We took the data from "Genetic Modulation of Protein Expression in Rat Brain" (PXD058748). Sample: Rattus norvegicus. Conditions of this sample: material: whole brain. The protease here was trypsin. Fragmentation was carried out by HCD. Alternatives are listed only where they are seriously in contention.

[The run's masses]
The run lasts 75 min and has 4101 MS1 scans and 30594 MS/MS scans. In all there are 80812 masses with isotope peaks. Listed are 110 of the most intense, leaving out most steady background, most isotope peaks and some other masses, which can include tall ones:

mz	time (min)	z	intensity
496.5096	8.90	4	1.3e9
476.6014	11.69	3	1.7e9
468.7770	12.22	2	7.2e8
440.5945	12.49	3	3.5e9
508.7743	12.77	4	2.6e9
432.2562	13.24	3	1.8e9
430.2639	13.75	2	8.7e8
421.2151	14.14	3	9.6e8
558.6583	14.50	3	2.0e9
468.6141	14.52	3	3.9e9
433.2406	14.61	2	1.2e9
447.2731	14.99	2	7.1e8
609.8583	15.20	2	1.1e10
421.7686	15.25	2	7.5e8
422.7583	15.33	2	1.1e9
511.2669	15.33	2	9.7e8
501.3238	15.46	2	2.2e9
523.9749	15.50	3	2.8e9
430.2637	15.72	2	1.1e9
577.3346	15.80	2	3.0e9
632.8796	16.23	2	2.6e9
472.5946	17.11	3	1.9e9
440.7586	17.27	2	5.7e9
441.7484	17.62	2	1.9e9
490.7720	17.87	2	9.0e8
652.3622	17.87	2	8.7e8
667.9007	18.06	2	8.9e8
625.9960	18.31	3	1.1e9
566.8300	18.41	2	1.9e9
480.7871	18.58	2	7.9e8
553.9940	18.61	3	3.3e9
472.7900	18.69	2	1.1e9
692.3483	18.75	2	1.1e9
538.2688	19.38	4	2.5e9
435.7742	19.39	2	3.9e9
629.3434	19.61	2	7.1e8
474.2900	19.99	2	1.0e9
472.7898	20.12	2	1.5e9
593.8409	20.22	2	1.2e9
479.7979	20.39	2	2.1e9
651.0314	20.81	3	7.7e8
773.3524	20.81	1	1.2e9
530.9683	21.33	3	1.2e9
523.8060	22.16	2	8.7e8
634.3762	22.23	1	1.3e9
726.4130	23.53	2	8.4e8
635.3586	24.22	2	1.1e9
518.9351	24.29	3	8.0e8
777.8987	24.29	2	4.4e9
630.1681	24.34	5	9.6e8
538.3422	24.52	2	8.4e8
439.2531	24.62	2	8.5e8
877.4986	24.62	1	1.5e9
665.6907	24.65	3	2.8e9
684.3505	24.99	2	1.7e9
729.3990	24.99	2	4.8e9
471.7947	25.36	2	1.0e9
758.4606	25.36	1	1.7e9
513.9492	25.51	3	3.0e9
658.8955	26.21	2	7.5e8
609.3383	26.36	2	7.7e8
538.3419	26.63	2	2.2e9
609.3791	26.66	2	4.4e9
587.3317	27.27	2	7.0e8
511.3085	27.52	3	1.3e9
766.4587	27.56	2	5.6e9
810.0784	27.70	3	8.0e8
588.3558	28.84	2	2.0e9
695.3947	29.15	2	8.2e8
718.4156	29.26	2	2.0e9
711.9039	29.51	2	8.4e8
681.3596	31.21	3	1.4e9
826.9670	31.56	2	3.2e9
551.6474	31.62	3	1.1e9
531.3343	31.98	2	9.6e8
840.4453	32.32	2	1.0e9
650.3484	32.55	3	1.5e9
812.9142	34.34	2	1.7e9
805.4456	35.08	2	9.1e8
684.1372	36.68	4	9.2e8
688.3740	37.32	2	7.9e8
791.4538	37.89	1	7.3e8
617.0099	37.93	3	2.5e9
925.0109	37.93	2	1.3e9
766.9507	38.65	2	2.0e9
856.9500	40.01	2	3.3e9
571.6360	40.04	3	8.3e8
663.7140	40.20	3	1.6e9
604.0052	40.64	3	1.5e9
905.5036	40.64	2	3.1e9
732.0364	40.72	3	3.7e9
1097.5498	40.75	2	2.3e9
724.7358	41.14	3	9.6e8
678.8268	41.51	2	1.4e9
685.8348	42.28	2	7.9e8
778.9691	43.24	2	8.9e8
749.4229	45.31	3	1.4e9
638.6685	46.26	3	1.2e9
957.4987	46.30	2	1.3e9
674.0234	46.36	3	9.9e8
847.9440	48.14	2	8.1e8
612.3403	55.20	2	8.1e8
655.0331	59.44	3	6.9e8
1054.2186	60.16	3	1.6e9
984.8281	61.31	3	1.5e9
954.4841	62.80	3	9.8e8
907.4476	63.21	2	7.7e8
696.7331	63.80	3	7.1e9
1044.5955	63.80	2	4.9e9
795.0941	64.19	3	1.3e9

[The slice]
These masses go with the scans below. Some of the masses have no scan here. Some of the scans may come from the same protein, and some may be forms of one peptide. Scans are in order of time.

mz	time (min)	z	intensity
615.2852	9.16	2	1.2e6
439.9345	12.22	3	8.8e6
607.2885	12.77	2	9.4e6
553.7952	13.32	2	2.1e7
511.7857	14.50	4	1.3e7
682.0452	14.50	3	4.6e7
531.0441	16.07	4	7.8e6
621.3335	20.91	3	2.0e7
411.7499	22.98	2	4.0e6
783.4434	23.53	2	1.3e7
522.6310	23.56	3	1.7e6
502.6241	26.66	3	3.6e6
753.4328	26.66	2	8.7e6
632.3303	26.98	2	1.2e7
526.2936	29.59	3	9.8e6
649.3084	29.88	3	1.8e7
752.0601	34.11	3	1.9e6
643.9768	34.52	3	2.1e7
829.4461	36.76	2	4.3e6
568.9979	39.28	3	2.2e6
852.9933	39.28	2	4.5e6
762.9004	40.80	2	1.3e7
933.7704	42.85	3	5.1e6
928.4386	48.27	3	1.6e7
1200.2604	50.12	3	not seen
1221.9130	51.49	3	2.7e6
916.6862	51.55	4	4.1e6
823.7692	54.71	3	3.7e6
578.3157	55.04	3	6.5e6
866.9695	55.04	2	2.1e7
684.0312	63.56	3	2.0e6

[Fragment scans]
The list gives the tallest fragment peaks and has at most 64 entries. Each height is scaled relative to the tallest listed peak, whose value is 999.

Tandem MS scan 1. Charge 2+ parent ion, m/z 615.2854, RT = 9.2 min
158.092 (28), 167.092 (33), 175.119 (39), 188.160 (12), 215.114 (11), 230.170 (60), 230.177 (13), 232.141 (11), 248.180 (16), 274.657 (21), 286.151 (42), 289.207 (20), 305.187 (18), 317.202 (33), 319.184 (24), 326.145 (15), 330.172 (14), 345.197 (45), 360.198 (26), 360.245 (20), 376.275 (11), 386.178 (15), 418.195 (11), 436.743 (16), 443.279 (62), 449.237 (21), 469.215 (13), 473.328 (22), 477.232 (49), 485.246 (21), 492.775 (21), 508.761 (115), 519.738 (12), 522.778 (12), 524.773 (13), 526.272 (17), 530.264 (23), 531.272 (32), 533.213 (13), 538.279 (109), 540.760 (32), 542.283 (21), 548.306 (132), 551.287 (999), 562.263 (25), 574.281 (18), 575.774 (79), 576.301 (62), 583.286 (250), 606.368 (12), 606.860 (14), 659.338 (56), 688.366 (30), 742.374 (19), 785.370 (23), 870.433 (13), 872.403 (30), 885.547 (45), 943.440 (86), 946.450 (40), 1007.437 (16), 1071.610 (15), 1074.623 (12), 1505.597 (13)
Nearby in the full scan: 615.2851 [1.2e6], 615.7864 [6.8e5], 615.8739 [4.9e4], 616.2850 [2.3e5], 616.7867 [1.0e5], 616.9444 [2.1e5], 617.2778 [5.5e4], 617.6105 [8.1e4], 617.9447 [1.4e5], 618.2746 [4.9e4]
Fragment annotation:
mz,ion
583.286,parent-CH4SO++
548.306,a3
576.301,b3
230.170,intact tag
659.338,b4-CH4SO
477.232,b2
175.119,y1
317.202,b1
158.092,y1-NH3
360.198,y3
449.237,a2
289.207,a1
215.114,y2-NH3
232.141,y2
Leading candidate: [+229.1629]-SC[+57.0215]VM[+15.9949]M[+15.9949]QGR [highly likely, 90%]

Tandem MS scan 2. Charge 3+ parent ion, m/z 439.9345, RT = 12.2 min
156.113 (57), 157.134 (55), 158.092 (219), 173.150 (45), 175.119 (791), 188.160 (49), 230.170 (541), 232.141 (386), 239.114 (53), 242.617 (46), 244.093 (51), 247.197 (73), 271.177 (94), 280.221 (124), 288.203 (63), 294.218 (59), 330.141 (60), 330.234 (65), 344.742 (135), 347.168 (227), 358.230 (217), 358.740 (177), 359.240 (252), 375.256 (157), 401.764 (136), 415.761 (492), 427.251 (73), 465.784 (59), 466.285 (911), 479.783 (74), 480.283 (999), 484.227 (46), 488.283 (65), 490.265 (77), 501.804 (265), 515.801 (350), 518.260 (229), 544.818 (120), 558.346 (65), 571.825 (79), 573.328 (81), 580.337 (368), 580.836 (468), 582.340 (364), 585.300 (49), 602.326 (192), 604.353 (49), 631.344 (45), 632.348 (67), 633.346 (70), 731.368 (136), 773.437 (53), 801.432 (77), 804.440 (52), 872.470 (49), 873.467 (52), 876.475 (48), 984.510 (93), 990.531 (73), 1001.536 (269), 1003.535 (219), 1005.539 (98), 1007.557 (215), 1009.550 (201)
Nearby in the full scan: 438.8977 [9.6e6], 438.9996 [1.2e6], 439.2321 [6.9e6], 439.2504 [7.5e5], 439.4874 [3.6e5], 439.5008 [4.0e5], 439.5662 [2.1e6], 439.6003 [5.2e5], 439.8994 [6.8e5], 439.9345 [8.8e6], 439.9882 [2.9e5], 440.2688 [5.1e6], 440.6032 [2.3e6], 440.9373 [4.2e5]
Fragment annotation:
mz,ion
480.283,b4++
175.119,y1
230.170,intact tag
415.761,b3++
515.801,b5++
359.240,y3
158.092,y1-NH3
602.326,y5
358.740,b2++
731.368,y6
271.177,y2-NH3
488.283,y4
288.203,y2
294.218,b1++
585.300,y5-NH3
Leading candidate: [+229.1629]-K[+229.1629]ENEALR [almost certain, 99%]

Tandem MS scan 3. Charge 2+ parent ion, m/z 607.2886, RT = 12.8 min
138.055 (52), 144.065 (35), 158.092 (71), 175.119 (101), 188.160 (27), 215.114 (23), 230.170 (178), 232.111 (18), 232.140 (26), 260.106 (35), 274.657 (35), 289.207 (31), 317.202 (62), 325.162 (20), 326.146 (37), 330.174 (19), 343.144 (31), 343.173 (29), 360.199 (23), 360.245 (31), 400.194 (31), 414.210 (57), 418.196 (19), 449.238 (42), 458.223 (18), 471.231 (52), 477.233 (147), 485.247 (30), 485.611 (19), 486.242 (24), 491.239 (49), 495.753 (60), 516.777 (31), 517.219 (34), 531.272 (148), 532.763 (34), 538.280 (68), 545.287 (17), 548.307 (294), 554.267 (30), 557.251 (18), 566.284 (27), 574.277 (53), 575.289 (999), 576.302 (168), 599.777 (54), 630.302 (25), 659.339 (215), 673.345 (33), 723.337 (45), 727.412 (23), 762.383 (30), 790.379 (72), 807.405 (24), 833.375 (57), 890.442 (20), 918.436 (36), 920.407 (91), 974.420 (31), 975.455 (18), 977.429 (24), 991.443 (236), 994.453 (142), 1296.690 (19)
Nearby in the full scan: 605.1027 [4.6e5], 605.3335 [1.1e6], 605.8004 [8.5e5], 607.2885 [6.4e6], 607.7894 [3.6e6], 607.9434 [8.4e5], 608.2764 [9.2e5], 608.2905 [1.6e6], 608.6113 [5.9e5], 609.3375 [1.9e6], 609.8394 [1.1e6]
Against scan 1, this peptide measures about 15.99 Da lighter. Recurring here: scan 1's b1, b2, b3, y1, y2 and y3.
Fragment annotation:
mz,ion
575.289,parent-CH4SO++
548.307,a3
659.339,b4-CH4SO
230.170,intact tag
576.302,b3
477.233,b2
175.119,y1
790.379,b5-CH4SO
158.092,y1-NH3
317.202,b1
833.375,y7-CH4SO
574.277,y5-CH4SO
491.239,y4
723.337,b4
449.238,a2
918.436,b6-CH4SO
673.345,y6-CH4SO
289.207,a1
343.173,y3-NH3
232.140,y2
215.114,y2-NH3
360.199,y3
975.455,b7-CH4SO
Leading candidate: [+229.1629]-SC[+57.0215]VM[+15.9949]MQGR [almost certain, 99%]

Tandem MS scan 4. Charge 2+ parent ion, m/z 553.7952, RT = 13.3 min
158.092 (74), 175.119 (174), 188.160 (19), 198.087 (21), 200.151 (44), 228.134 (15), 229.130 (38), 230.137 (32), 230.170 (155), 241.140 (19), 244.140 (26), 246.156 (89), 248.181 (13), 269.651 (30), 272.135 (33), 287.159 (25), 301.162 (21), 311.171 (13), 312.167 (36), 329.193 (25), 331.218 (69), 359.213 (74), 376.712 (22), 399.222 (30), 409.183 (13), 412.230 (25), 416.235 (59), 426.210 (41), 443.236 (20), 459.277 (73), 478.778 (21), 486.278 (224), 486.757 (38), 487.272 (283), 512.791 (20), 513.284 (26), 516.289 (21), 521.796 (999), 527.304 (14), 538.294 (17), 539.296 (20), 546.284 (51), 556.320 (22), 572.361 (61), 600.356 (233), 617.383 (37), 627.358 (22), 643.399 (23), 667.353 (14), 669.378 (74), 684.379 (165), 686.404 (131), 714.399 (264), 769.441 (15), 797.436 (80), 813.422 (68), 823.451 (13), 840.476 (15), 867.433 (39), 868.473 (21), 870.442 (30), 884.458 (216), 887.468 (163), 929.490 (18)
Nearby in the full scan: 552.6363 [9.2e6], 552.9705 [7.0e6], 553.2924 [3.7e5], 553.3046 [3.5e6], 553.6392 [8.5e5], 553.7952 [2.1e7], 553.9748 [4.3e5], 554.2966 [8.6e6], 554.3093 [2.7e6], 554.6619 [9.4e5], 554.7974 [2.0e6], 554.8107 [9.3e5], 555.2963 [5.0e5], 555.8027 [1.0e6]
Fragment annotation:
mz,ion
521.796,parent-CH4SO++
487.272,b3
714.399,b5
600.356,b4
175.119,y1
684.379,y7-CH4SO
230.170,intact tag
686.404,a5
246.156,y2
797.436,b6-CH4SO
158.092,y1-NH3
359.213,b1
459.277,a3
331.218,a1
572.361,a4
416.235,b2
229.130,y2-NH3
329.193,y3-CH4SO
556.320,y5-CH4SO
627.358,y6-CH4SO
868.473,b7-CH4SO
443.236,y4-CH4SO
Leading candidate: [+229.1629]-EGALNM[+15.9949]AR [almost certain, 99%]

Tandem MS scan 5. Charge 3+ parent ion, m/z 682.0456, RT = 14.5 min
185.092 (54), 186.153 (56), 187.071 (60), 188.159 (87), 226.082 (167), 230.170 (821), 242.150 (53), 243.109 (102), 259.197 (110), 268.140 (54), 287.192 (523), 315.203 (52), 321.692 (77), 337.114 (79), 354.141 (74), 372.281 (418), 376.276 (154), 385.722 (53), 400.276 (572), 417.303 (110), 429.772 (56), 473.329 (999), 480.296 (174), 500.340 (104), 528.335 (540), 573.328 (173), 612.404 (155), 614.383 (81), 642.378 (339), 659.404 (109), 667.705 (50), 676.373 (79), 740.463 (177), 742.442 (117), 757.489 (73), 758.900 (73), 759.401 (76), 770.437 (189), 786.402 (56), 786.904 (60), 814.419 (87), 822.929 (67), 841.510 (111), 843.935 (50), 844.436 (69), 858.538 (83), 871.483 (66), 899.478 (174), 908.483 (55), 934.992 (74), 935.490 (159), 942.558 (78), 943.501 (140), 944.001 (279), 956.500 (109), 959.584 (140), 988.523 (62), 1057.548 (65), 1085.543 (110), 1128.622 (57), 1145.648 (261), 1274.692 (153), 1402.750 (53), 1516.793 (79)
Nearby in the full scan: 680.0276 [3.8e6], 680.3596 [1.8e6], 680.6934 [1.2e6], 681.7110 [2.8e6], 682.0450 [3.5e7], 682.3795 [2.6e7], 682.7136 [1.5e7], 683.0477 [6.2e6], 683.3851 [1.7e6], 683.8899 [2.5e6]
Fragment annotation:
mz,ion
473.329,y2
230.170,intact tag
400.276,b2
528.335,b3
287.192,b1
372.281,a2
642.378,b4
1145.648,y9
770.437,b5
740.463,y5-NH3
899.478,b6
480.296,y7++
573.328,y9++
612.404,y3-NH3
376.276,y1
1274.692,y10
959.584,y7
742.442,a5
841.510,y6-NH3
1085.543,b8
259.197,a1
956.500,b7
500.340,a3
243.109,internal QN
814.419,y13-NH3++
858.538,y6
614.383,a4
676.373,parent-NH3+++
1516.793,y12
942.558,y7-NH3
759.401,y12++ M+1
758.900,y12++
757.489,y5
822.929,y13++
871.483,a6
1057.548,a8
786.904,b13++ M+1
187.071,internal EG
1128.622,y9-NH3
786.402,b13++
429.772,y6++
1402.750,y11
242.150,internal IQ
Leading candidate: [+229.1629]-GIQNQEGETTGARPK[+229.1629] [almost certain, 99%]

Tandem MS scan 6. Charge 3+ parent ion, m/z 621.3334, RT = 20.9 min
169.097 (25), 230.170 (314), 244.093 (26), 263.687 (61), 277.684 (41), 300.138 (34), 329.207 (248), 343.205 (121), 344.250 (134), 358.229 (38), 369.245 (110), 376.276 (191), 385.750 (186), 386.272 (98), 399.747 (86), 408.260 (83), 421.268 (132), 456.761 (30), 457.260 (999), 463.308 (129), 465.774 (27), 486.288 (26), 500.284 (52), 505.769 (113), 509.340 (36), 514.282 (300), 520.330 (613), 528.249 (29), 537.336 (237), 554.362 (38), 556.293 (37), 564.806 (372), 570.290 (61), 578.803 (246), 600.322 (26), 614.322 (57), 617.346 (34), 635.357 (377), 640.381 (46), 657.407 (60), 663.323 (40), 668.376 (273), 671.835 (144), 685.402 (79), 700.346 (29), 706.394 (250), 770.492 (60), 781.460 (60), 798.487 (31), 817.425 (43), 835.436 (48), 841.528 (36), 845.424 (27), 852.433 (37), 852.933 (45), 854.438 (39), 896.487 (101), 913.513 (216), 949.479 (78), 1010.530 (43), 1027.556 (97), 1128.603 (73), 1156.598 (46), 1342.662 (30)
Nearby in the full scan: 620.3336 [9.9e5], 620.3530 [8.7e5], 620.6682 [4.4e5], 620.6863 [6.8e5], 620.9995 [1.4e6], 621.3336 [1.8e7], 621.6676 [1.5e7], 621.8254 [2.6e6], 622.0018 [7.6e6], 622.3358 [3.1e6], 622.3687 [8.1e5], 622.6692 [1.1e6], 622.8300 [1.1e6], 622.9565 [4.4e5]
Fragment annotation:
mz,ion
457.260,b6++
520.330,y3
635.357,y4
230.170,intact tag
514.282,b7++
668.376,b4-NH3
706.394,y5
578.803,b8++
537.336,b3-NH3
913.513,b6
376.276,y1
671.835,b10++
463.308,y2
343.205,b4++
505.769,b7-NH3++
896.487,b6-NH3
386.272,b1
1027.556,b7
399.747,b5++
685.402,b4
949.479,y7
1128.603,a8
570.290,b8-NH3++
657.407,a4
781.460,b5-NH3
770.492,a5
614.322,b9++
835.436,y6
1156.598,b8
1010.530,b7-NH3
817.425,y6-H2O
277.684,b3++
663.323,b10-NH3++
554.362,b3
300.138,internal PAM
617.346,y4-H2O
798.487,b5
1342.662,b10
528.249,internal PAMLD
700.346,b11++
244.093,internal NE
169.097,internal PA
Leading candidate: [+229.1629]-RPAMLDNEADGSK[+229.1629] [almost certain, 99%]

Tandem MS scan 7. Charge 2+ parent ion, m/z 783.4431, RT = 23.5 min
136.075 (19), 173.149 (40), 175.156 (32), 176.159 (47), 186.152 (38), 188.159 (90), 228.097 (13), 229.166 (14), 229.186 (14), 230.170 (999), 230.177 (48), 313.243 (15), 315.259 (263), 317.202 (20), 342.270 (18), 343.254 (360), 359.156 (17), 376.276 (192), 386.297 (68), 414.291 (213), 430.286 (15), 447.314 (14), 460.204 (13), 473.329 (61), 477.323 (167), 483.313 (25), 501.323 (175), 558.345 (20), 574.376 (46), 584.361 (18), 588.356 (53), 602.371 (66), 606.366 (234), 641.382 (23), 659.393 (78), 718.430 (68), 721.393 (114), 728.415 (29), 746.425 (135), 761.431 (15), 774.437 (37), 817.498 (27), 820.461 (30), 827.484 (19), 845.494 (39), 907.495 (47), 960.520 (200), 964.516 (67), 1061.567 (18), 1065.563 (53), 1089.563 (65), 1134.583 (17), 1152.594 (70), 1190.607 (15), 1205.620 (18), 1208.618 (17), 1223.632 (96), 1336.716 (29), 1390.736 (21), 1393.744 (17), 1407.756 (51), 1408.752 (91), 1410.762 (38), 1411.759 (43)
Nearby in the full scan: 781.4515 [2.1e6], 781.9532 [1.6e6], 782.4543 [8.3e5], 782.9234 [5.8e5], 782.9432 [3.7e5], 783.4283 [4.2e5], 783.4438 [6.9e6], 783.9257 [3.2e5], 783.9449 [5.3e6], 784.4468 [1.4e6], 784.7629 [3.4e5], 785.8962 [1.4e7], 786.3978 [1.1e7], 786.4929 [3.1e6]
Fragment annotation:
mz,ion
230.170,intact tag
343.254,b1
315.259,a1
606.366,y3
414.291,b2
960.520,b8
376.276,y1
501.323,b3
477.323,y2
746.425,b6
721.393,y4
1223.632,y10
659.393,b5
1152.594,y9
386.297,a2
718.430,a6
964.516,y7
602.371,b4
1089.563,b9
473.329,a3
1065.563,y8
588.356,y3-H2O
907.495,y6
574.376,a4
845.494,b7
774.437,parent-H2O++
820.461,y5
728.415,b6-H2O
817.498,a7
483.313,b3-H2O
641.382,b5-H2O
827.484,b7-H2O
1205.620,y10-H2O
584.361,b4-H2O
1061.567,a9
359.156,internal GSVD
1134.583,y9-H2O
1190.607,b10
Leading candidate: [+229.1629]-LASTGSVDETK[+229.1629] [almost certain, 99%]

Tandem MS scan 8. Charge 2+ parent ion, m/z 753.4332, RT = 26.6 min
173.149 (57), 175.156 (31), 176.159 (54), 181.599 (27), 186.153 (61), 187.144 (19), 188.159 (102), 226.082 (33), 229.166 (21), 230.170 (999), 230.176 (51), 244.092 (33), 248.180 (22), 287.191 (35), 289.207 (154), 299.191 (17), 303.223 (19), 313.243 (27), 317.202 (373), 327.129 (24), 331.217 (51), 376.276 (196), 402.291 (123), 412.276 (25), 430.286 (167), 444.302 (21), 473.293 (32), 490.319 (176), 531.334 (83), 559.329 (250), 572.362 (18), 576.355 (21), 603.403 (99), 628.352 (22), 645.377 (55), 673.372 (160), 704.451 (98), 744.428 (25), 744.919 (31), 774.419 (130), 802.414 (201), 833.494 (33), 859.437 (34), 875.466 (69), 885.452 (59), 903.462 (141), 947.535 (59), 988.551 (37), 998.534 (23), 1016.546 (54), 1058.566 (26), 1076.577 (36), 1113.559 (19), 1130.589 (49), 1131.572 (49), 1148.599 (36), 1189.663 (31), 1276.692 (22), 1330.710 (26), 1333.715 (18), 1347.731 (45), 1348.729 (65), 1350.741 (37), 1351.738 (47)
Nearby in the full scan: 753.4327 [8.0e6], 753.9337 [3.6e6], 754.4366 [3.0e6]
Fragment annotation:
mz,ion
230.170,intact tag
317.202,b1
559.329,b3
802.414,b5
376.276,y1
490.319,y2
430.286,b2
673.372,b4
289.207,a1
903.462,b6
774.419,a5
402.291,a2
603.403,y3
704.451,y4
531.334,a3
875.466,a6
885.452,b6-H2O
947.535,y6
645.377,a4
1016.546,b7
1130.589,b8
988.551,a7
1076.577,y7
226.082,internal EN-H2O
833.494,y5
244.092,internal EN
473.293,y2-NH3
744.919,parent-NH3++
1189.663,y8
1058.566,y7-H2O
744.428,parent-H2O++
412.276,b2-H2O
998.534,b7-H2O
1113.559,b8-NH3
Leading candidate: [+229.1629]-SLENETLNK[+229.1629] [almost certain, 99%]

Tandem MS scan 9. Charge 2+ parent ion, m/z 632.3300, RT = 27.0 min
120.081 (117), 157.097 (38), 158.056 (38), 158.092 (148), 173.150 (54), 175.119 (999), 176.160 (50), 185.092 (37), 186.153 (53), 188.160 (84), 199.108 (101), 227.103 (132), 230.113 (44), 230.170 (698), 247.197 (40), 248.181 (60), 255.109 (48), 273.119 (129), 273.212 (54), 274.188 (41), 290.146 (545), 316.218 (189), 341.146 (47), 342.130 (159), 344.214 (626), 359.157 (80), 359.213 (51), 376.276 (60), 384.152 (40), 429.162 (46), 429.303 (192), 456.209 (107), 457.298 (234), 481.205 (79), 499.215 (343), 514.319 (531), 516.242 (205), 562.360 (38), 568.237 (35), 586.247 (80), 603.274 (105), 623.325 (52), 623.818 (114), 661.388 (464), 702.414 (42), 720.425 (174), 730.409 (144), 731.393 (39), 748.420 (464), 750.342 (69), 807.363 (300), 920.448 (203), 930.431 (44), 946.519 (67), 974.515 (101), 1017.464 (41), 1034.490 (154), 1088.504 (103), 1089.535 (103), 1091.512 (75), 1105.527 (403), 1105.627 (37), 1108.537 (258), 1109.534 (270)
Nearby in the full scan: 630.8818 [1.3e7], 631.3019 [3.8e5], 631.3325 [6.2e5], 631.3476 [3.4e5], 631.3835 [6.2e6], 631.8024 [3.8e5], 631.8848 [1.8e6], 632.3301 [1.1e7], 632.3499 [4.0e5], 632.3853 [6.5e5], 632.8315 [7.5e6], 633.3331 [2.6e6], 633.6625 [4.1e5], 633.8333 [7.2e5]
Fragment annotation:
mz,ion
175.119,y1
230.170,intact tag
344.214,b1
290.146,y2
514.319,b3
748.420,b5
661.388,b4
499.215,y4-NH3
807.363,y7
457.298,b2
516.242,y4
920.448,y8
429.303,a2
316.218,a1
720.425,a5
342.130,internal PED
158.092,y1-NH3
730.409,b5-H2O
227.103,internal PE
273.119,y2-NH3
120.081,immonium F
623.818,parent-NH3++
603.274,y5
1089.535,b8
974.515,b7
199.108,internal PE-CO
586.247,y5-NH3
750.342,y6
946.519,a7
623.325,parent-H2O++
429.162,internal SPED
731.393,b5-NH3
157.097,internal SP-CO
185.092,internal SP
Leading candidate: [+229.1629]-NLGFSPEDR [almost certain, 99%]

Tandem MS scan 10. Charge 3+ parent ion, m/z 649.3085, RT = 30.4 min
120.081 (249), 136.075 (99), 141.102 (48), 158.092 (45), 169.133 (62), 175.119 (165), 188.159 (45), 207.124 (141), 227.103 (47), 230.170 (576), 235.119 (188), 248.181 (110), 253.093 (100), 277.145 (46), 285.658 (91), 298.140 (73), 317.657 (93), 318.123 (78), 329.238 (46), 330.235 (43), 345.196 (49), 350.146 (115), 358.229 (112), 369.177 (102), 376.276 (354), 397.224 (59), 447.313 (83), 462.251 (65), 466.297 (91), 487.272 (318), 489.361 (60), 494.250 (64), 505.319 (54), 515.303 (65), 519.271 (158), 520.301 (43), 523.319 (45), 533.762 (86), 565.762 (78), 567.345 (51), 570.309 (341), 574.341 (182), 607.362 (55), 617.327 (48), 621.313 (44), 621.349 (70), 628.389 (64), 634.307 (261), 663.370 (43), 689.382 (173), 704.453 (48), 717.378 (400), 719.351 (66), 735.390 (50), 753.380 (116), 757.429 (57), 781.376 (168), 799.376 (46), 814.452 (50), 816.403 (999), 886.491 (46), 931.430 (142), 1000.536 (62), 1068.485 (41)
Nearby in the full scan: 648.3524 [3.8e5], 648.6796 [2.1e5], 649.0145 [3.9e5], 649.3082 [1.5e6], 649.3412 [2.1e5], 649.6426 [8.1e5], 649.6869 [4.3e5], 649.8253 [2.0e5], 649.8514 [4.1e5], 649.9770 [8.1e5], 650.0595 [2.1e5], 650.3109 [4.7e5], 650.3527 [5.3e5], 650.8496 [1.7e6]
Fragment annotation:
mz,ion
816.403,y7
230.170,intact tag
717.378,b4-CH4SO
570.309,b3-CH4SO
487.272,b2
634.307,b3
120.081,immonium F
781.376,b4
175.119,y1
519.271,y4
931.430,y8
753.380,a4
350.146,internal PHD
358.229,b1
369.177,internal PAEA
318.123,y2-NH3
565.762,b7++
298.140,internal PAE
719.351,y6
799.376,y7-NH3
158.092,y1-NH3
330.235,a1
1068.485,y9
Leading candidate: [+229.1629]-QEM[+15.9949]FPHDPAEALC[+57.0215]R [almost certain, 99%]

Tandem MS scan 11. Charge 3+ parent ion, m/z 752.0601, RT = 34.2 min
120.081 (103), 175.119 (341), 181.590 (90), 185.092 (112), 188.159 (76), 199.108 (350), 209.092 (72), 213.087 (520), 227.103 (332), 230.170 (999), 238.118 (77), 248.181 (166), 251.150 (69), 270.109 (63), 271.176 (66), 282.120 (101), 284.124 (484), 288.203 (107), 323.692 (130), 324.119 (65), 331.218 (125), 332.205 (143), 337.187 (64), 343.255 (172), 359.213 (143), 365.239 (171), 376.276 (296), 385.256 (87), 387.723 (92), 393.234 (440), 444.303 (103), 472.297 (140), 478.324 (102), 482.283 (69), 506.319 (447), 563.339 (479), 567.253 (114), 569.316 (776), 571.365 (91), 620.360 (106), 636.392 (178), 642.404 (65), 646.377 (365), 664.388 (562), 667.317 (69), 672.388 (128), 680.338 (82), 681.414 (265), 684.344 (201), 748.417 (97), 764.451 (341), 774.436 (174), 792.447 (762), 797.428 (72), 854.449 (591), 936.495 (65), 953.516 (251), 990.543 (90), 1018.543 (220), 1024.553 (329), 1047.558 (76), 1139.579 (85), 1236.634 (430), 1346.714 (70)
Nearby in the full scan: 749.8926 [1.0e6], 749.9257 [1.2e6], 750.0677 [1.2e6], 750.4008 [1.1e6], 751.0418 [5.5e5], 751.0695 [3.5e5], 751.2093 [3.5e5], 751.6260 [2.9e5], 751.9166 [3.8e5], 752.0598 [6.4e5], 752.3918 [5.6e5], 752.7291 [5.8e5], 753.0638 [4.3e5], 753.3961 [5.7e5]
Fragment annotation:
mz,ion
230.170,intact tag
569.316,y5
792.447,b5
854.449,y8
664.388,b4
213.087,internal PD
284.124,internal PDA
563.339,b3
506.319,b2
393.234,b1
1236.634,y12
646.377,b4-H2O
199.108,internal PE-CO
764.451,a5
175.119,y1
227.103,internal PE
1024.553,y10
953.516,y9
1018.543,b7
684.344,y6
636.392,a4
774.436,b5-H2O
365.239,a1
185.092,internal PD-CO
288.203,y2
478.324,a2
282.120,internal SGH
990.543,a7
1139.579,y11
209.092,internal PE-H2O
797.428,y7
251.150,internal HI
667.317,y6-NH3
482.283,y4
271.176,y2-NH3
936.495,y9-NH3
Leading candidate: [+229.1629]-YLGTQPEPDAVGLDSGHIR [almost certain, 99%]

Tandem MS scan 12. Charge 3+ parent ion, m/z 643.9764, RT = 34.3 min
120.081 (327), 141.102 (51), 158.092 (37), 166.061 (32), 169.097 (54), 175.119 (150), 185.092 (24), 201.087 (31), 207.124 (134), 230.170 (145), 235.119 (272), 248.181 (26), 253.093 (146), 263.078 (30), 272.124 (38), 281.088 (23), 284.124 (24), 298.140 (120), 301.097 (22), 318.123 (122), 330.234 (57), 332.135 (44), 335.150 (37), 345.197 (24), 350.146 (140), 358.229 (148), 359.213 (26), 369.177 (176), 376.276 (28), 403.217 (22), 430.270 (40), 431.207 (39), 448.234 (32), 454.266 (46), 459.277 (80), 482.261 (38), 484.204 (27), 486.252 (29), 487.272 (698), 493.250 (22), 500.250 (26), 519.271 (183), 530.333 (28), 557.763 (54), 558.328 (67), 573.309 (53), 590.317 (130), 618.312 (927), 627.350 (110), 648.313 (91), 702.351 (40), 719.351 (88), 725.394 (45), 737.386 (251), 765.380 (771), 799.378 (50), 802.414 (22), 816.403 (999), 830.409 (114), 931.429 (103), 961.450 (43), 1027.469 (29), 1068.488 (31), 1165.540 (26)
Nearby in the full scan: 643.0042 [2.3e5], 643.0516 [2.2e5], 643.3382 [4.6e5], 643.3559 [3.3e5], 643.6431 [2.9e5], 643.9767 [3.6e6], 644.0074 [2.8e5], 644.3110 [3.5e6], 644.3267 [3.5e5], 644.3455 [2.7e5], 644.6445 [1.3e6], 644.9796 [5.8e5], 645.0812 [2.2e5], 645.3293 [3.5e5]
Relative to scan 10, the neutral mass is about 16.00 Da lighter. Shared peaks include that scan's b1, b2, y1, y4, y6, y7, y8 and y9. Moved by the same mass, divided by the ion's charge: that scan's b3 to 618.312, b4 to 765.380, b7++ to 557.763.
Fragment annotation:
mz,ion
816.403,y7
618.312,b3
765.380,b4
487.272,b2
120.081,immonium F
235.119,internal PH
737.386,a4
519.271,y4
369.177,internal PAEA
175.119,y1
358.229,b1
253.093,internal HD
230.170,intact tag
350.146,internal PHD
207.124,internal PH-CO
590.317,a3
318.123,y2-NH3
298.140,internal PAE
931.429,y8
648.313,y5
719.351,y6
459.277,a2
330.234,a1
169.097,internal PA
557.763,b7++
141.102,internal PA-CO
799.378,y7-NH3
431.207,y3-NH3
482.261,internal PAEAL
272.124,internal AEA
335.150,y2
158.092,y1-NH3
448.234,y3
201.087,internal AE
1068.488,y9
500.250,b6++
1165.540,y10
284.124,internal DPA
Leading candidate: [+229.1629]-QEMFPHDPAEALC[+57.0215]R [almost certain, 99%]

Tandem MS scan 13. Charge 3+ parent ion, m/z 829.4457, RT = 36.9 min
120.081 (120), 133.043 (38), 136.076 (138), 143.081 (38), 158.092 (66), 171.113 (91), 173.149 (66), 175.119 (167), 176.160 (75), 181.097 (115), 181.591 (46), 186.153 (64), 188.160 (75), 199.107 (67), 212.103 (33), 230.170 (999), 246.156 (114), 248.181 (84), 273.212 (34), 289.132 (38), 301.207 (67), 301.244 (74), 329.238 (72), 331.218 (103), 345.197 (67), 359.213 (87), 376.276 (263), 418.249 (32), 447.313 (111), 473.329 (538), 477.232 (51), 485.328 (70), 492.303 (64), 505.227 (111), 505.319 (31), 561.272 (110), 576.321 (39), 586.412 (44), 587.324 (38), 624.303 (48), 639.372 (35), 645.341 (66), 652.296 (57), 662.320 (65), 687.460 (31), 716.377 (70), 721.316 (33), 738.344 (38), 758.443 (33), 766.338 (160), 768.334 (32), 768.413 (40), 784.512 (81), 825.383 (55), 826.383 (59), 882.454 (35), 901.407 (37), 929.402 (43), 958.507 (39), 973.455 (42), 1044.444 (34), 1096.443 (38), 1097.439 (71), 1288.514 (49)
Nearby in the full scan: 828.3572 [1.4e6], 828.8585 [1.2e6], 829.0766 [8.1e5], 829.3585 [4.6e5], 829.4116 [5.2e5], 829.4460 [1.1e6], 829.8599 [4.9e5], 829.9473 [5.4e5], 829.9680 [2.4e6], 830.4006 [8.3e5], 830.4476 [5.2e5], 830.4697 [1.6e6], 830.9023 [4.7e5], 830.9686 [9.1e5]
Fragment annotation:
mz,ion
230.170,intact tag
376.276,y1
447.313,y2
716.377,b5
645.341,b4
958.507,b7
Leading candidate: [+229.1629]-NTAEALEPSPTLM[+15.9949]PQDVAK[+229.1629] [about even, 55%] or something unlisted [about even, 45%]

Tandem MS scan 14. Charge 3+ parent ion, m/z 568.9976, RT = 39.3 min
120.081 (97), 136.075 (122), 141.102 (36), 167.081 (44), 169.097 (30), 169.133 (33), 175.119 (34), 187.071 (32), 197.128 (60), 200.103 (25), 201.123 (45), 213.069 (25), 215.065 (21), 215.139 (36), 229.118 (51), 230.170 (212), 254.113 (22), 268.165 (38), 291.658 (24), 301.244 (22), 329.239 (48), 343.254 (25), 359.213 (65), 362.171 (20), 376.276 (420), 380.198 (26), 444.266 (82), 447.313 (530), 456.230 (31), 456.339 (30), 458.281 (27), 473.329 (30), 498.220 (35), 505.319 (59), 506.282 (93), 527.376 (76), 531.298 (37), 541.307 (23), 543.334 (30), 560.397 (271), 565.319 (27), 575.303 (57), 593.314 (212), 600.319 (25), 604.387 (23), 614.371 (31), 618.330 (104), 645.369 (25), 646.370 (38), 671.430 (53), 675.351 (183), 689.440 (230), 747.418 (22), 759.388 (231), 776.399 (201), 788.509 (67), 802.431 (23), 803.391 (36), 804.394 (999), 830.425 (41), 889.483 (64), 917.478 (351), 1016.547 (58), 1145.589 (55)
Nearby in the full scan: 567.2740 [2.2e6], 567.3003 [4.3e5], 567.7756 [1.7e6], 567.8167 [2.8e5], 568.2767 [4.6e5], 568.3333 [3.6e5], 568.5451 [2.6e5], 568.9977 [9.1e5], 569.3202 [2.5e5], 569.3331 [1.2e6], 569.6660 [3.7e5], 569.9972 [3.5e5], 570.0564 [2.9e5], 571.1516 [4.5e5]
Fragment annotation:
mz,ion
804.394,b6
447.313,y2
376.276,y1
917.478,b7
560.397,y3
689.440,y4
230.170,intact tag
776.399,a6
675.351,b5
618.330,b4
444.266,b2
788.509,y5
889.483,a7
1016.547,b8
1145.589,b9
671.430,y4-H2O
229.118,internal VE
329.239,b1
201.123,internal VE-CO
531.298,b3
187.071,internal GE
600.319,b4-H2O
301.244,a1
Leading candidate: [+229.1629]-VDSSGEIVELAK[+229.1629] [almost certain, 99%]

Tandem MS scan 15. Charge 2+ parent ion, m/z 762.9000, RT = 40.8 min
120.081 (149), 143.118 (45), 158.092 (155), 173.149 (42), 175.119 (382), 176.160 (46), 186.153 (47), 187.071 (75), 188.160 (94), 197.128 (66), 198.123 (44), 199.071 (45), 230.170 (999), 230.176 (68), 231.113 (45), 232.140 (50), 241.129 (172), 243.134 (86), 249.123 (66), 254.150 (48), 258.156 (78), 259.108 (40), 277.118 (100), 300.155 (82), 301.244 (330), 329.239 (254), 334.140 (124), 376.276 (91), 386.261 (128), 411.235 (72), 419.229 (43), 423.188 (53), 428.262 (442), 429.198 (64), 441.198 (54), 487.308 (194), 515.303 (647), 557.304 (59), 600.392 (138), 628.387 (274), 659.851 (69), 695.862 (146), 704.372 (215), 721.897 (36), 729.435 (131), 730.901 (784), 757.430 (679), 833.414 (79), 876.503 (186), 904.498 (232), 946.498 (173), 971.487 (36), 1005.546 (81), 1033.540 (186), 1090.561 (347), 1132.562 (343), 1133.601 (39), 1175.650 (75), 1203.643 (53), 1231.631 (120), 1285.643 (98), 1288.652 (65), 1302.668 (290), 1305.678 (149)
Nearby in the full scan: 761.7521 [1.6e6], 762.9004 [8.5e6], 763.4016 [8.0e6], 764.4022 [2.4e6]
Fragment annotation:
mz,ion
230.170,intact tag
730.901,parent-CH4SO++
757.430,b5
515.303,b3
428.262,y4-CH4SO
175.119,y1
1090.561,b8
1132.562,y10-CH4SO
301.244,a1
628.387,b4
329.239,b1
904.498,b6
704.372,y6-CH4SO
487.308,a3
876.503,a6
1033.540,b7
946.498,y8-CH4SO
158.092,y1-NH3
120.081,immonium F
600.392,a4
729.435,a5
386.261,b2
334.140,internal FEG
300.155,internal GEI
1005.546,a7
833.414,y7-CH4SO
258.156,y2-CH4SO
1175.650,a9
429.198,internal GEIE
557.304,y5-CH4SO
1203.643,b9
Leading candidate: [+229.1629]-VGEIEFEGLM[+15.9949]R [almost certain, 99%]

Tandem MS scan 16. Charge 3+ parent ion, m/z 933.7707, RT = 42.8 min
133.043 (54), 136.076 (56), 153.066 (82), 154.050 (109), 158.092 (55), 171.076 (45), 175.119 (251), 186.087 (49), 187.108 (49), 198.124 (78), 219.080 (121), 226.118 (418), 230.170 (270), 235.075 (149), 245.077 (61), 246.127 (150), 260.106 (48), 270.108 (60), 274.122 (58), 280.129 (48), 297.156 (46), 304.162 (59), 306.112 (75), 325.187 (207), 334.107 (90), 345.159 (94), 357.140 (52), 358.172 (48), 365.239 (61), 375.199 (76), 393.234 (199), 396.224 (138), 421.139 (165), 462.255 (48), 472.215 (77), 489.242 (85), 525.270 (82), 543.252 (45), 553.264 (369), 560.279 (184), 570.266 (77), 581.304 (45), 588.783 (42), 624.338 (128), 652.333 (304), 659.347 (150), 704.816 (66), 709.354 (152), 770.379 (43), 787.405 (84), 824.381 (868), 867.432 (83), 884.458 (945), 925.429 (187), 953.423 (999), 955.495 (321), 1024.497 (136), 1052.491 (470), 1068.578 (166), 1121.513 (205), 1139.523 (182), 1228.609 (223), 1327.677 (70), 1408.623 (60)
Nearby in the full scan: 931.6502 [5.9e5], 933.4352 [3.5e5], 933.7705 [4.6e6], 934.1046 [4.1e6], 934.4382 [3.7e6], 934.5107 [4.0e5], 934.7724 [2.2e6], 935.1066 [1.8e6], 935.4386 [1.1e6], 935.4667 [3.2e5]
Fragment annotation:
mz,ion
953.423,b6
884.458,y8
824.381,b5
1052.491,b7
226.118,internal PQ
553.264,b2
955.495,y9
652.333,b3
230.170,intact tag
175.119,y1
1228.609,y11
325.187,internal PQV
1121.513,b8-H2O
393.234,b1
925.429,a6
560.279,y5
1139.523,b8
1068.578,y10
421.139,internal SM[+15.9949]AD
709.354,b4
246.127,internal C[+57.0215]L-CO
659.347,y6
235.075,internal SM[+15.9949]
396.224,internal APQV
1024.497,a7
624.338,a3
219.080,internal M[+15.9949]A
345.159,internal C[+57.0215]LA
334.107,internal M[+15.9949]AD
489.242,y4
787.405,y7
867.432,y8-NH3
525.270,a2
198.124,internal PQ-CO
472.215,y4-NH3
375.199,y3
306.112,internal SM[+15.9949]A
1327.677,y12
365.239,a1
245.077,internal DE
1408.623,b11-CH4SO
304.162,y2
274.122,internal C[+57.0215]L
136.076,immonium Y
158.092,y1-NH3
133.043,immonium C(cam)
187.108,internal VS
186.087,internal AN
358.172,y3-NH3
260.106,internal C[+57.0215]V
297.156,internal APQ
543.252,y5-NH3
581.304,internal PQVANA
770.379,y7-NH3
Leading candidate: [+229.1629]-YC[+57.0215]VGDEVSM[+15.9949]ADVC[+57.0215]LAPQVANAER [almost certain, 99%]

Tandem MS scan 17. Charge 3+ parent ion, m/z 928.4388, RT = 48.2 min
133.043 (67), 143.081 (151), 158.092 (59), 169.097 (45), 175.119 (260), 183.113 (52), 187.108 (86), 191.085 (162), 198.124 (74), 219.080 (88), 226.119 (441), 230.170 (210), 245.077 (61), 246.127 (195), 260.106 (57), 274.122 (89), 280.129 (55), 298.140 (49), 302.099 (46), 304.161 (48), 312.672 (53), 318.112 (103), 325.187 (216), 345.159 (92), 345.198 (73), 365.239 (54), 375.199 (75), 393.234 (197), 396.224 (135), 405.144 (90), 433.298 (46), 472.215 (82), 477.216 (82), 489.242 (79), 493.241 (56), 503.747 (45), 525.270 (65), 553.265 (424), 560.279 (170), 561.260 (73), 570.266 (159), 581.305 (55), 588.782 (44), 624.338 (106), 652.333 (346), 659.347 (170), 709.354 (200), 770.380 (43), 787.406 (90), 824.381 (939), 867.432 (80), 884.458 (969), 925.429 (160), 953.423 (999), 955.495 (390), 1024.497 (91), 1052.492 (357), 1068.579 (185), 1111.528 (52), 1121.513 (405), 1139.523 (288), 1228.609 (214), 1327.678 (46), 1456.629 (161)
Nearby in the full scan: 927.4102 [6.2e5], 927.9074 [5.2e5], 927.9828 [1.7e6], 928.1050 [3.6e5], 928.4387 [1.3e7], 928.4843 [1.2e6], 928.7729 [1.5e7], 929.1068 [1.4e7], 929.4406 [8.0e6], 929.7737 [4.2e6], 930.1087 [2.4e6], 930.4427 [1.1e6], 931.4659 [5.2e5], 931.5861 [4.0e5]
Compared with scan 16, this peptide measures about 16.00 Da lighter. Recurring here: scan 16's y5, y6, y7, y8, y9, y10, y11 and y12.
Fragment annotation:
mz,ion
953.423,b6
884.458,y8
824.381,b5
226.119,internal PQ
553.265,b2
1121.513,b8-H2O
955.495,y9
1052.492,b7
652.333,b3
1139.523,b8
175.119,y1
325.187,internal PQV
1228.609,y11
230.170,intact tag
709.354,b4
393.234,b1
246.127,internal C[+57.0215]L-CO
1068.579,y10
560.279,y5
659.347,y6
191.085,internal SM-CO
1456.629,b11
925.429,a6
396.224,internal APQV
624.338,a3
318.112,internal MAD
345.159,internal C[+57.0215]LA
1024.497,a7
405.144,internal SMAD
787.406,y7
274.122,internal C[+57.0215]L
219.080,internal SM
187.108,internal VS
472.215,y4-NH3
867.432,y8-NH3
489.242,y4
375.199,y3
198.124,internal PQ-CO
133.043,immonium C(cam)
525.270,a2
245.077,internal DE
158.092,y1-NH3
260.106,internal C[+57.0215]V
581.305,internal PQVANA
365.239,a1
1111.528,a8
304.161,y2
1327.678,y12
302.099,internal GDE
169.097,internal AP
770.380,y7-NH3
Leading candidate: [+229.1629]-YC[+57.0215]VGDEVSMADVC[+57.0215]LAPQVANAER [almost certain, 99%]

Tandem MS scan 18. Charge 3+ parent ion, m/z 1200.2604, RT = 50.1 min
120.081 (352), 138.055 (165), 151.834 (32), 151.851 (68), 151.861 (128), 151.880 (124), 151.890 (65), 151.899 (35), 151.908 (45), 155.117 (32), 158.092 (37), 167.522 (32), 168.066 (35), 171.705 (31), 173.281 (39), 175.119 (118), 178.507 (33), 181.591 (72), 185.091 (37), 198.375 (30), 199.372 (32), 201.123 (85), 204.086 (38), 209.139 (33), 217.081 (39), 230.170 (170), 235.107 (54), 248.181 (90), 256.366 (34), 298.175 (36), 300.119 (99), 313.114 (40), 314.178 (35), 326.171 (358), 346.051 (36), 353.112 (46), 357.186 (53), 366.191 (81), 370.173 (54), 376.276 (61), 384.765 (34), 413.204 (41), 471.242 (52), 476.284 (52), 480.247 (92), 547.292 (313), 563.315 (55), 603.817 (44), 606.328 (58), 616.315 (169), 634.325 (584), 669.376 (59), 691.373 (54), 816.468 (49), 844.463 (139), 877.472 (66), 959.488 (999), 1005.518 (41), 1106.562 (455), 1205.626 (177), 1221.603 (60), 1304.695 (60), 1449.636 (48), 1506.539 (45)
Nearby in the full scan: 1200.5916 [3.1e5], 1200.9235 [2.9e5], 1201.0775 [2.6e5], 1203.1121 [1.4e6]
Fragment annotation:
mz,ion
959.488,b7
634.325,b4
1106.562,b8
326.171,internal PID
120.081,immonium F
547.292,b3
1205.626,b9
230.170,intact tag
616.315,b4-H2O
844.463,b6
175.119,y1
201.123,internal VT
877.472,y8
1221.603,y11
1304.695,b10
606.328,a4
563.315,y5
691.373,y6
370.173,internal PGSQ
476.284,y4
816.468,a6
413.204,internal SPID
217.081,internal ES
185.091,internal SP
158.092,y1-NH3
298.175,internal SPI
Leading candidate: [+229.1629]-STESPIDFVVTDTVPGSQSNSDTQSVQSTISR [highly likely, 90%]

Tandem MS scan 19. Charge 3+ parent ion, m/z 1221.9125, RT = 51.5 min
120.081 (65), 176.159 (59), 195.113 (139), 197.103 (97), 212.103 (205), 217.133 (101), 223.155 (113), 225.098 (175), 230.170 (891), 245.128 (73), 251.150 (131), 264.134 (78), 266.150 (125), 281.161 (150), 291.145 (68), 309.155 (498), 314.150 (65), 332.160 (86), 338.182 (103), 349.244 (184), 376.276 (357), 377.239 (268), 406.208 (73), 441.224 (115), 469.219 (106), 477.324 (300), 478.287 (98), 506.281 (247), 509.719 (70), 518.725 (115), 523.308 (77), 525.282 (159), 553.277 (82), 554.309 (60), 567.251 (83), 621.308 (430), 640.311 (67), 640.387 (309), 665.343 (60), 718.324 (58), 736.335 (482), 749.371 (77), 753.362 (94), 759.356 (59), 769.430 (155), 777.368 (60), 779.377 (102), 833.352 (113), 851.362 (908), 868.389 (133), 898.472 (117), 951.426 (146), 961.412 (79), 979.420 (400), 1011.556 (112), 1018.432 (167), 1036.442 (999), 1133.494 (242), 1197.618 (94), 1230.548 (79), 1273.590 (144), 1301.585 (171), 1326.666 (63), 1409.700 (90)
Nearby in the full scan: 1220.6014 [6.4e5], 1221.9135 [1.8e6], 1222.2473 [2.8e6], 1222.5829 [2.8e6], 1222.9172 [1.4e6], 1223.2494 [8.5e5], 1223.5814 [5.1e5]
Fragment annotation:
mz,ion
1036.442,b7
851.362,b5
230.170,intact tag
309.155,internal PPN
736.335,b4
621.308,b3
979.420,b6
376.276,y1
640.387,y3
477.324,y2
377.239,b1
506.281,b2
1133.494,b8
212.103,internal PN
349.244,a1
225.098,internal SH
1301.585,b10
1018.432,b7-H2O
769.430,y4
951.426,a6
1273.590,a10
195.113,internal PP
251.150,internal HL
266.150,internal PPA
898.472,y5
441.224,y5-NH3++
223.155,internal HL-CO
833.352,b5-H2O
1011.556,y6
469.219,internal PFSH
338.182,internal SHL
217.133,internal PF-CO
478.287,a2
197.103,internal SH-CO
1197.618,y8
1409.700,y10-CH4SO
332.160,internal PFS
553.277,internal PPNPF
1230.548,b9
961.412,b6-H2O
406.208,internal PPNP
245.128,internal PF
640.311,internal PPNPFS
120.081,immonium F
314.150,internal PFS-H2O
1326.666,y9
718.324,b4-H2O
Leading candidate: [+229.1629]-FEDDDQGPPAPPNPFSHLM[+15.9949]EGELEEYTK[+229.1629] [almost certain, 99%]

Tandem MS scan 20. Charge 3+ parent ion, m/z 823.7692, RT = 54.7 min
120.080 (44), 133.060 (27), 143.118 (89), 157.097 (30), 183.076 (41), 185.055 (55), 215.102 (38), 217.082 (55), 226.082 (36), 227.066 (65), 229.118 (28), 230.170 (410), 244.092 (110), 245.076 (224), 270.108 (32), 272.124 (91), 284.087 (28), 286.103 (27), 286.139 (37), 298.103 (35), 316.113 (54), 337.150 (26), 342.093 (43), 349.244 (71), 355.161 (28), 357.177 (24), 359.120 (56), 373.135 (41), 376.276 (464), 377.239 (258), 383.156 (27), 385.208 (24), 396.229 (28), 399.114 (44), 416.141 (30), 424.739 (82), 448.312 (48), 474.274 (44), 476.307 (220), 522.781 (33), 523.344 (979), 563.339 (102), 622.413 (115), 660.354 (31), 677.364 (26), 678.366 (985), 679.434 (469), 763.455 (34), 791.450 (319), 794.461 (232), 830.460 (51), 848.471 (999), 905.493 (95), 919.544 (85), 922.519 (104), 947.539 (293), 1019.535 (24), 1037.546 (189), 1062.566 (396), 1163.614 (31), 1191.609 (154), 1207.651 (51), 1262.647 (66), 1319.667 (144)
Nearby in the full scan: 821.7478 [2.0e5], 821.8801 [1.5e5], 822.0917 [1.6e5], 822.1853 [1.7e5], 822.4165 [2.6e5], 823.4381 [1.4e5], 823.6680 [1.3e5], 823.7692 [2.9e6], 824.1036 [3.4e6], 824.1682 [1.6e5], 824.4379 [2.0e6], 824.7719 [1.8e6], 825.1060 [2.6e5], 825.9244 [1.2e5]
Fragment annotation:
mz,ion
848.471,b6
678.366,b4
523.344,y2
679.434,y4
376.276,y1
230.170,intact tag
1062.566,b8
791.450,b5
947.539,b7
377.239,b1
794.461,y5
245.076,internal DE
476.307,b2
1037.546,y7
1191.609,b9
1319.667,b11
622.413,y3
244.092,internal DQ
922.519,y6
563.339,b3
905.493,y6-NH3
272.124,internal GVD
919.544,a7
349.244,a1
1262.647,b10
227.066,internal DE-H2O
359.120,internal DQD
217.082,internal DE-CO
316.113,internal DEA
830.460,b6-H2O
1207.651,y9
448.312,a2
120.080,immonium F
373.135,internal DEAG
215.102,internal VD
286.139,internal DLG
298.103,internal DEA-H2O
763.455,a5
1163.614,a9
660.354,b4-H2O
157.097,internal GV
416.141,internal DQDG
229.118,internal DL
357.177,internal IDQ
1019.535,y7-H2O
385.208,internal DLGV
Leading candidate: [+229.1629]-FVSDLGVDEAGIDQDGVFK[+229.1629] [almost certain, 99%]

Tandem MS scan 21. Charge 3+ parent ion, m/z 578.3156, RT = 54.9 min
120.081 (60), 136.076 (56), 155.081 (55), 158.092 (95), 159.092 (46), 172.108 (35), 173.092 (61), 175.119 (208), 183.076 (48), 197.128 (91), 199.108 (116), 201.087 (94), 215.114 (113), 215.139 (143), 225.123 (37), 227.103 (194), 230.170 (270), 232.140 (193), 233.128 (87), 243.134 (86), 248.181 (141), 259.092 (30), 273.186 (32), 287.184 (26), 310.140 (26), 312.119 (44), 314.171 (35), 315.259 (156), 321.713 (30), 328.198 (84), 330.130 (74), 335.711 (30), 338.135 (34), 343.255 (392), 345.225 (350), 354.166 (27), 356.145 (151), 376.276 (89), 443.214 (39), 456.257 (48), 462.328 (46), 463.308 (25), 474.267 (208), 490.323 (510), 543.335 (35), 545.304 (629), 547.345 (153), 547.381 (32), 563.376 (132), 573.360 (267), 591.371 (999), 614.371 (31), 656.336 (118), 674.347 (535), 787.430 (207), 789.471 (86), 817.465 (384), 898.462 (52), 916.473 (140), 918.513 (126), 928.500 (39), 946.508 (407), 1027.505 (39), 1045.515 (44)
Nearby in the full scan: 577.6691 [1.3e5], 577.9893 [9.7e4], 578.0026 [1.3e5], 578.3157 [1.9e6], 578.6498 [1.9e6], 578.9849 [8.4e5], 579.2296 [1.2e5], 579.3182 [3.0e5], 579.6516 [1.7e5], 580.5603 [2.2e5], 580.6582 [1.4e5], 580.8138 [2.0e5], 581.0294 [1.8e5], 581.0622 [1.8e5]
Fragment annotation:
mz,ion
591.371,b3
545.304,y5
674.347,y6
490.323,b2
946.508,b6
343.255,b1
817.465,b5
345.225,y3
230.170,intact tag
573.360,b3-H2O
175.119,y1
474.267,y4
787.430,y7
227.103,internal PE
232.140,y2
315.259,a1
356.145,internal PEE
215.139,internal EL-CO
916.473,y8
563.376,a3
918.513,a6
656.336,y6-H2O
199.108,internal TP
215.114,y2-NH3
158.092,y1-NH3
201.087,internal EA
243.134,internal EL
789.471,a5
328.198,y3-NH3
330.130,internal EAE
173.092,internal EA-CO
120.081,immonium F
898.462,y8-H2O
456.257,y4-H2O
183.076,internal EA-H2O
462.328,a2
1045.515,y9
312.119,internal EAE-H2O
443.214,internal ELEA
1027.505,y9-H2O
928.500,b6-H2O
225.123,internal EL-H2O
314.171,internal LEA
338.135,internal PEE-H2O
259.092,internal EE
Leading candidate: [+229.1629]-IFTPEELEAEIGR [almost certain, 99%]

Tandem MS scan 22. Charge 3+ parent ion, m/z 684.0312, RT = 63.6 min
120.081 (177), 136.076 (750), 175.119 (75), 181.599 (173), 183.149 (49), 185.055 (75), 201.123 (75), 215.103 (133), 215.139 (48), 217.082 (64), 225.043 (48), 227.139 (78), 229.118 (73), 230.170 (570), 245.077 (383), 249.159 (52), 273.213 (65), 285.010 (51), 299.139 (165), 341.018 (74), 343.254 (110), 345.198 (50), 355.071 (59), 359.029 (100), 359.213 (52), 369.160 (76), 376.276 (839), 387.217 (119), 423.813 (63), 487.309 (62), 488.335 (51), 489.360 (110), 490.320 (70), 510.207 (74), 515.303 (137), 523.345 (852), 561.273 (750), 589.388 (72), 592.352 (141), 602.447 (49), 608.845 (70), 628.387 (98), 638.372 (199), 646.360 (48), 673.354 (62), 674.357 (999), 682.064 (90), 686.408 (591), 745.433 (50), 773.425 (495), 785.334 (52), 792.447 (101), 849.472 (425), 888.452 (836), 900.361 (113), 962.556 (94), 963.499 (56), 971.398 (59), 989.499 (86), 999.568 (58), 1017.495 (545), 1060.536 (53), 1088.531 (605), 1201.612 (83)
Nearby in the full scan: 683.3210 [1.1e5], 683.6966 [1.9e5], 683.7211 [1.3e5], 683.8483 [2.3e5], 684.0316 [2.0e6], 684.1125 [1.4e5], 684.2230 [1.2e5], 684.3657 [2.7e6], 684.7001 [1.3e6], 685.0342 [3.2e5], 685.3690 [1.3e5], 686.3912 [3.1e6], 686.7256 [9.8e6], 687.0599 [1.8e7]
Fragment annotation:
mz,ion
674.357,b4
523.345,y2
376.276,y1
888.452,b6
136.076,immonium Y
561.273,b3
1088.531,b8
686.408,y3
230.170,intact tag
1017.495,b7
773.425,b5
849.472,y4
245.077,internal DE
120.081,immonium F
215.103,internal VD
962.556,y5
989.499,a7
1201.612,b9
201.123,internal DI-CO
229.118,internal DI
217.082,internal TD
1060.536,a8
345.198,b1
745.433,a5
646.360,a4
Leading candidate: [+229.1629]-DTDIVDEAIYYFK[+229.1629] [almost certain, 99%]

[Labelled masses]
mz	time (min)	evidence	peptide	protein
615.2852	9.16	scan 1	[+229.1629]-SC[+57.0215]VM[+15.9949]M[+15.9949]QGR	Pnp
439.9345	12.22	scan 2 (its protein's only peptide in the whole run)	[+229.1629]-K[+229.1629]ENEALR	Gopc (rests on one peptide)
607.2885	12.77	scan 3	[+229.1629]-SC[+57.0215]VM[+15.9949]MQGR	Pnp
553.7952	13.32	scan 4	[+229.1629]-EGALNM[+15.9949]AR	Myg1
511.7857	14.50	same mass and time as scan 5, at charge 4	[+229.1629]-GIQNQEGETTGARPK[+229.1629]	Btbd8
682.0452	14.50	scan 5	[+229.1629]-GIQNQEGETTGARPK[+229.1629]	Btbd8
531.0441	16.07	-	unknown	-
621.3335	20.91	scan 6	[+229.1629]-RPAMLDNEADGSK[+229.1629]	Usp7
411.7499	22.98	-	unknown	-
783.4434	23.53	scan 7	[+229.1629]-LASTGSVDETK[+229.1629]	Btbd8
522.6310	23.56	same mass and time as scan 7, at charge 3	[+229.1629]-LASTGSVDETK[+229.1629]	Btbd8
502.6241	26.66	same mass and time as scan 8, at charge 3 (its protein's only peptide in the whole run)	[+229.1629]-SLENETLNK[+229.1629]	Eif4b (rests on one peptide)
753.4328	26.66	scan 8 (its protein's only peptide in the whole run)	[+229.1629]-SLENETLNK[+229.1629]	Eif4b (rests on one peptide)
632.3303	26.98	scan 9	[+229.1629]-NLGFSPEDR	Papss1
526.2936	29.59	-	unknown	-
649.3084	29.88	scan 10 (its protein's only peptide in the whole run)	[+229.1629]-QEM[+15.9949]FPHDPAEALC[+57.0215]R	Ppm1e (rests on one peptide)
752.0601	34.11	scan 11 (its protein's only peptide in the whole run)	[+229.1629]-YLGTQPEPDAVGLDSGHIR	Tst (rests on one peptide)
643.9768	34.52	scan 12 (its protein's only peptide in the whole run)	[+229.1629]-QEMFPHDPAEALC[+57.0215]R	Ppm1e (rests on one peptide)
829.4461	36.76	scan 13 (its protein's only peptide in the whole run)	[+229.1629]-NTAEALEPSPTLM[+15.9949]PQDVAK[+229.1629] (uncertain)	Colon carcinoma-associated antigen pE4 (Q7M048), if the peptide is right (rests on one peptide)
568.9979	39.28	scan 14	[+229.1629]-VDSSGEIVELAK[+229.1629]	Myg1
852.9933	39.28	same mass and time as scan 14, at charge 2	[+229.1629]-VDSSGEIVELAK[+229.1629]	Myg1
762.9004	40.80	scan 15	[+229.1629]-VGEIEFEGLM[+15.9949]R	Add3
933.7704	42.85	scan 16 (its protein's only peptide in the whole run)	[+229.1629]-YC[+57.0215]VGDEVSM[+15.9949]ADVC[+57.0215]LAPQVANAER	Gstz1 (rests on one peptide)
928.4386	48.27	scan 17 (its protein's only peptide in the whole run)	[+229.1629]-YC[+57.0215]VGDEVSMADVC[+57.0215]LAPQVANAER	Gstz1 (rests on one peptide)
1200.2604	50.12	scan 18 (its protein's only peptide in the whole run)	[+229.1629]-STESPIDFVVTDTVPGSQSNSDTQSVQSTISR	Peli1 (rests on one peptide)
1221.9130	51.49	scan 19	[+229.1629]-FEDDDQGPPAPPNPFSHLM[+15.9949]EGELEEYTK[+229.1629]	Add3
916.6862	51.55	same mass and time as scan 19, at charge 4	[+229.1629]-FEDDDQGPPAPPNPFSHLM[+15.9949]EGELEEYTK[+229.1629]	Add3
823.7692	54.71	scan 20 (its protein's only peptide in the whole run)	[+229.1629]-FVSDLGVDEAGIDQDGVFK[+229.1629]	Ube3b (rests on one peptide)
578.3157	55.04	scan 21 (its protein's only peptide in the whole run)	[+229.1629]-IFTPEELEAEIGR	Hspa13 (rests on one peptide)
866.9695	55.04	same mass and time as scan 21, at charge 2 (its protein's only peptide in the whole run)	[+229.1629]-IFTPEELEAEIGR	Hspa13 (rests on one peptide)
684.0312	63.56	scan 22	[+229.1629]-DTDIVDEAIYYFK[+229.1629]	Actin-related protein 2/3 complex subunit 3 (A6J198)

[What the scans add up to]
- Scans 4 and 14: 2 peptides of MYG1 exonuclease (Myg1, Q641W2). These scans cover residues 256-267 and 356-363 of its 381 residues.
- Scans 5 and 7: 2 peptides of BTB/POZ domain-containing protein 8 (Btbd8, D4A0X3). These scans cover residues 668-682 and 725-735 of its 1749 residues.
- Scans 15 and 19: 2 peptides of Gamma-adducin (Add3, Q62847). These scans cover residues 366-376 and 540-567 of its 705 residues.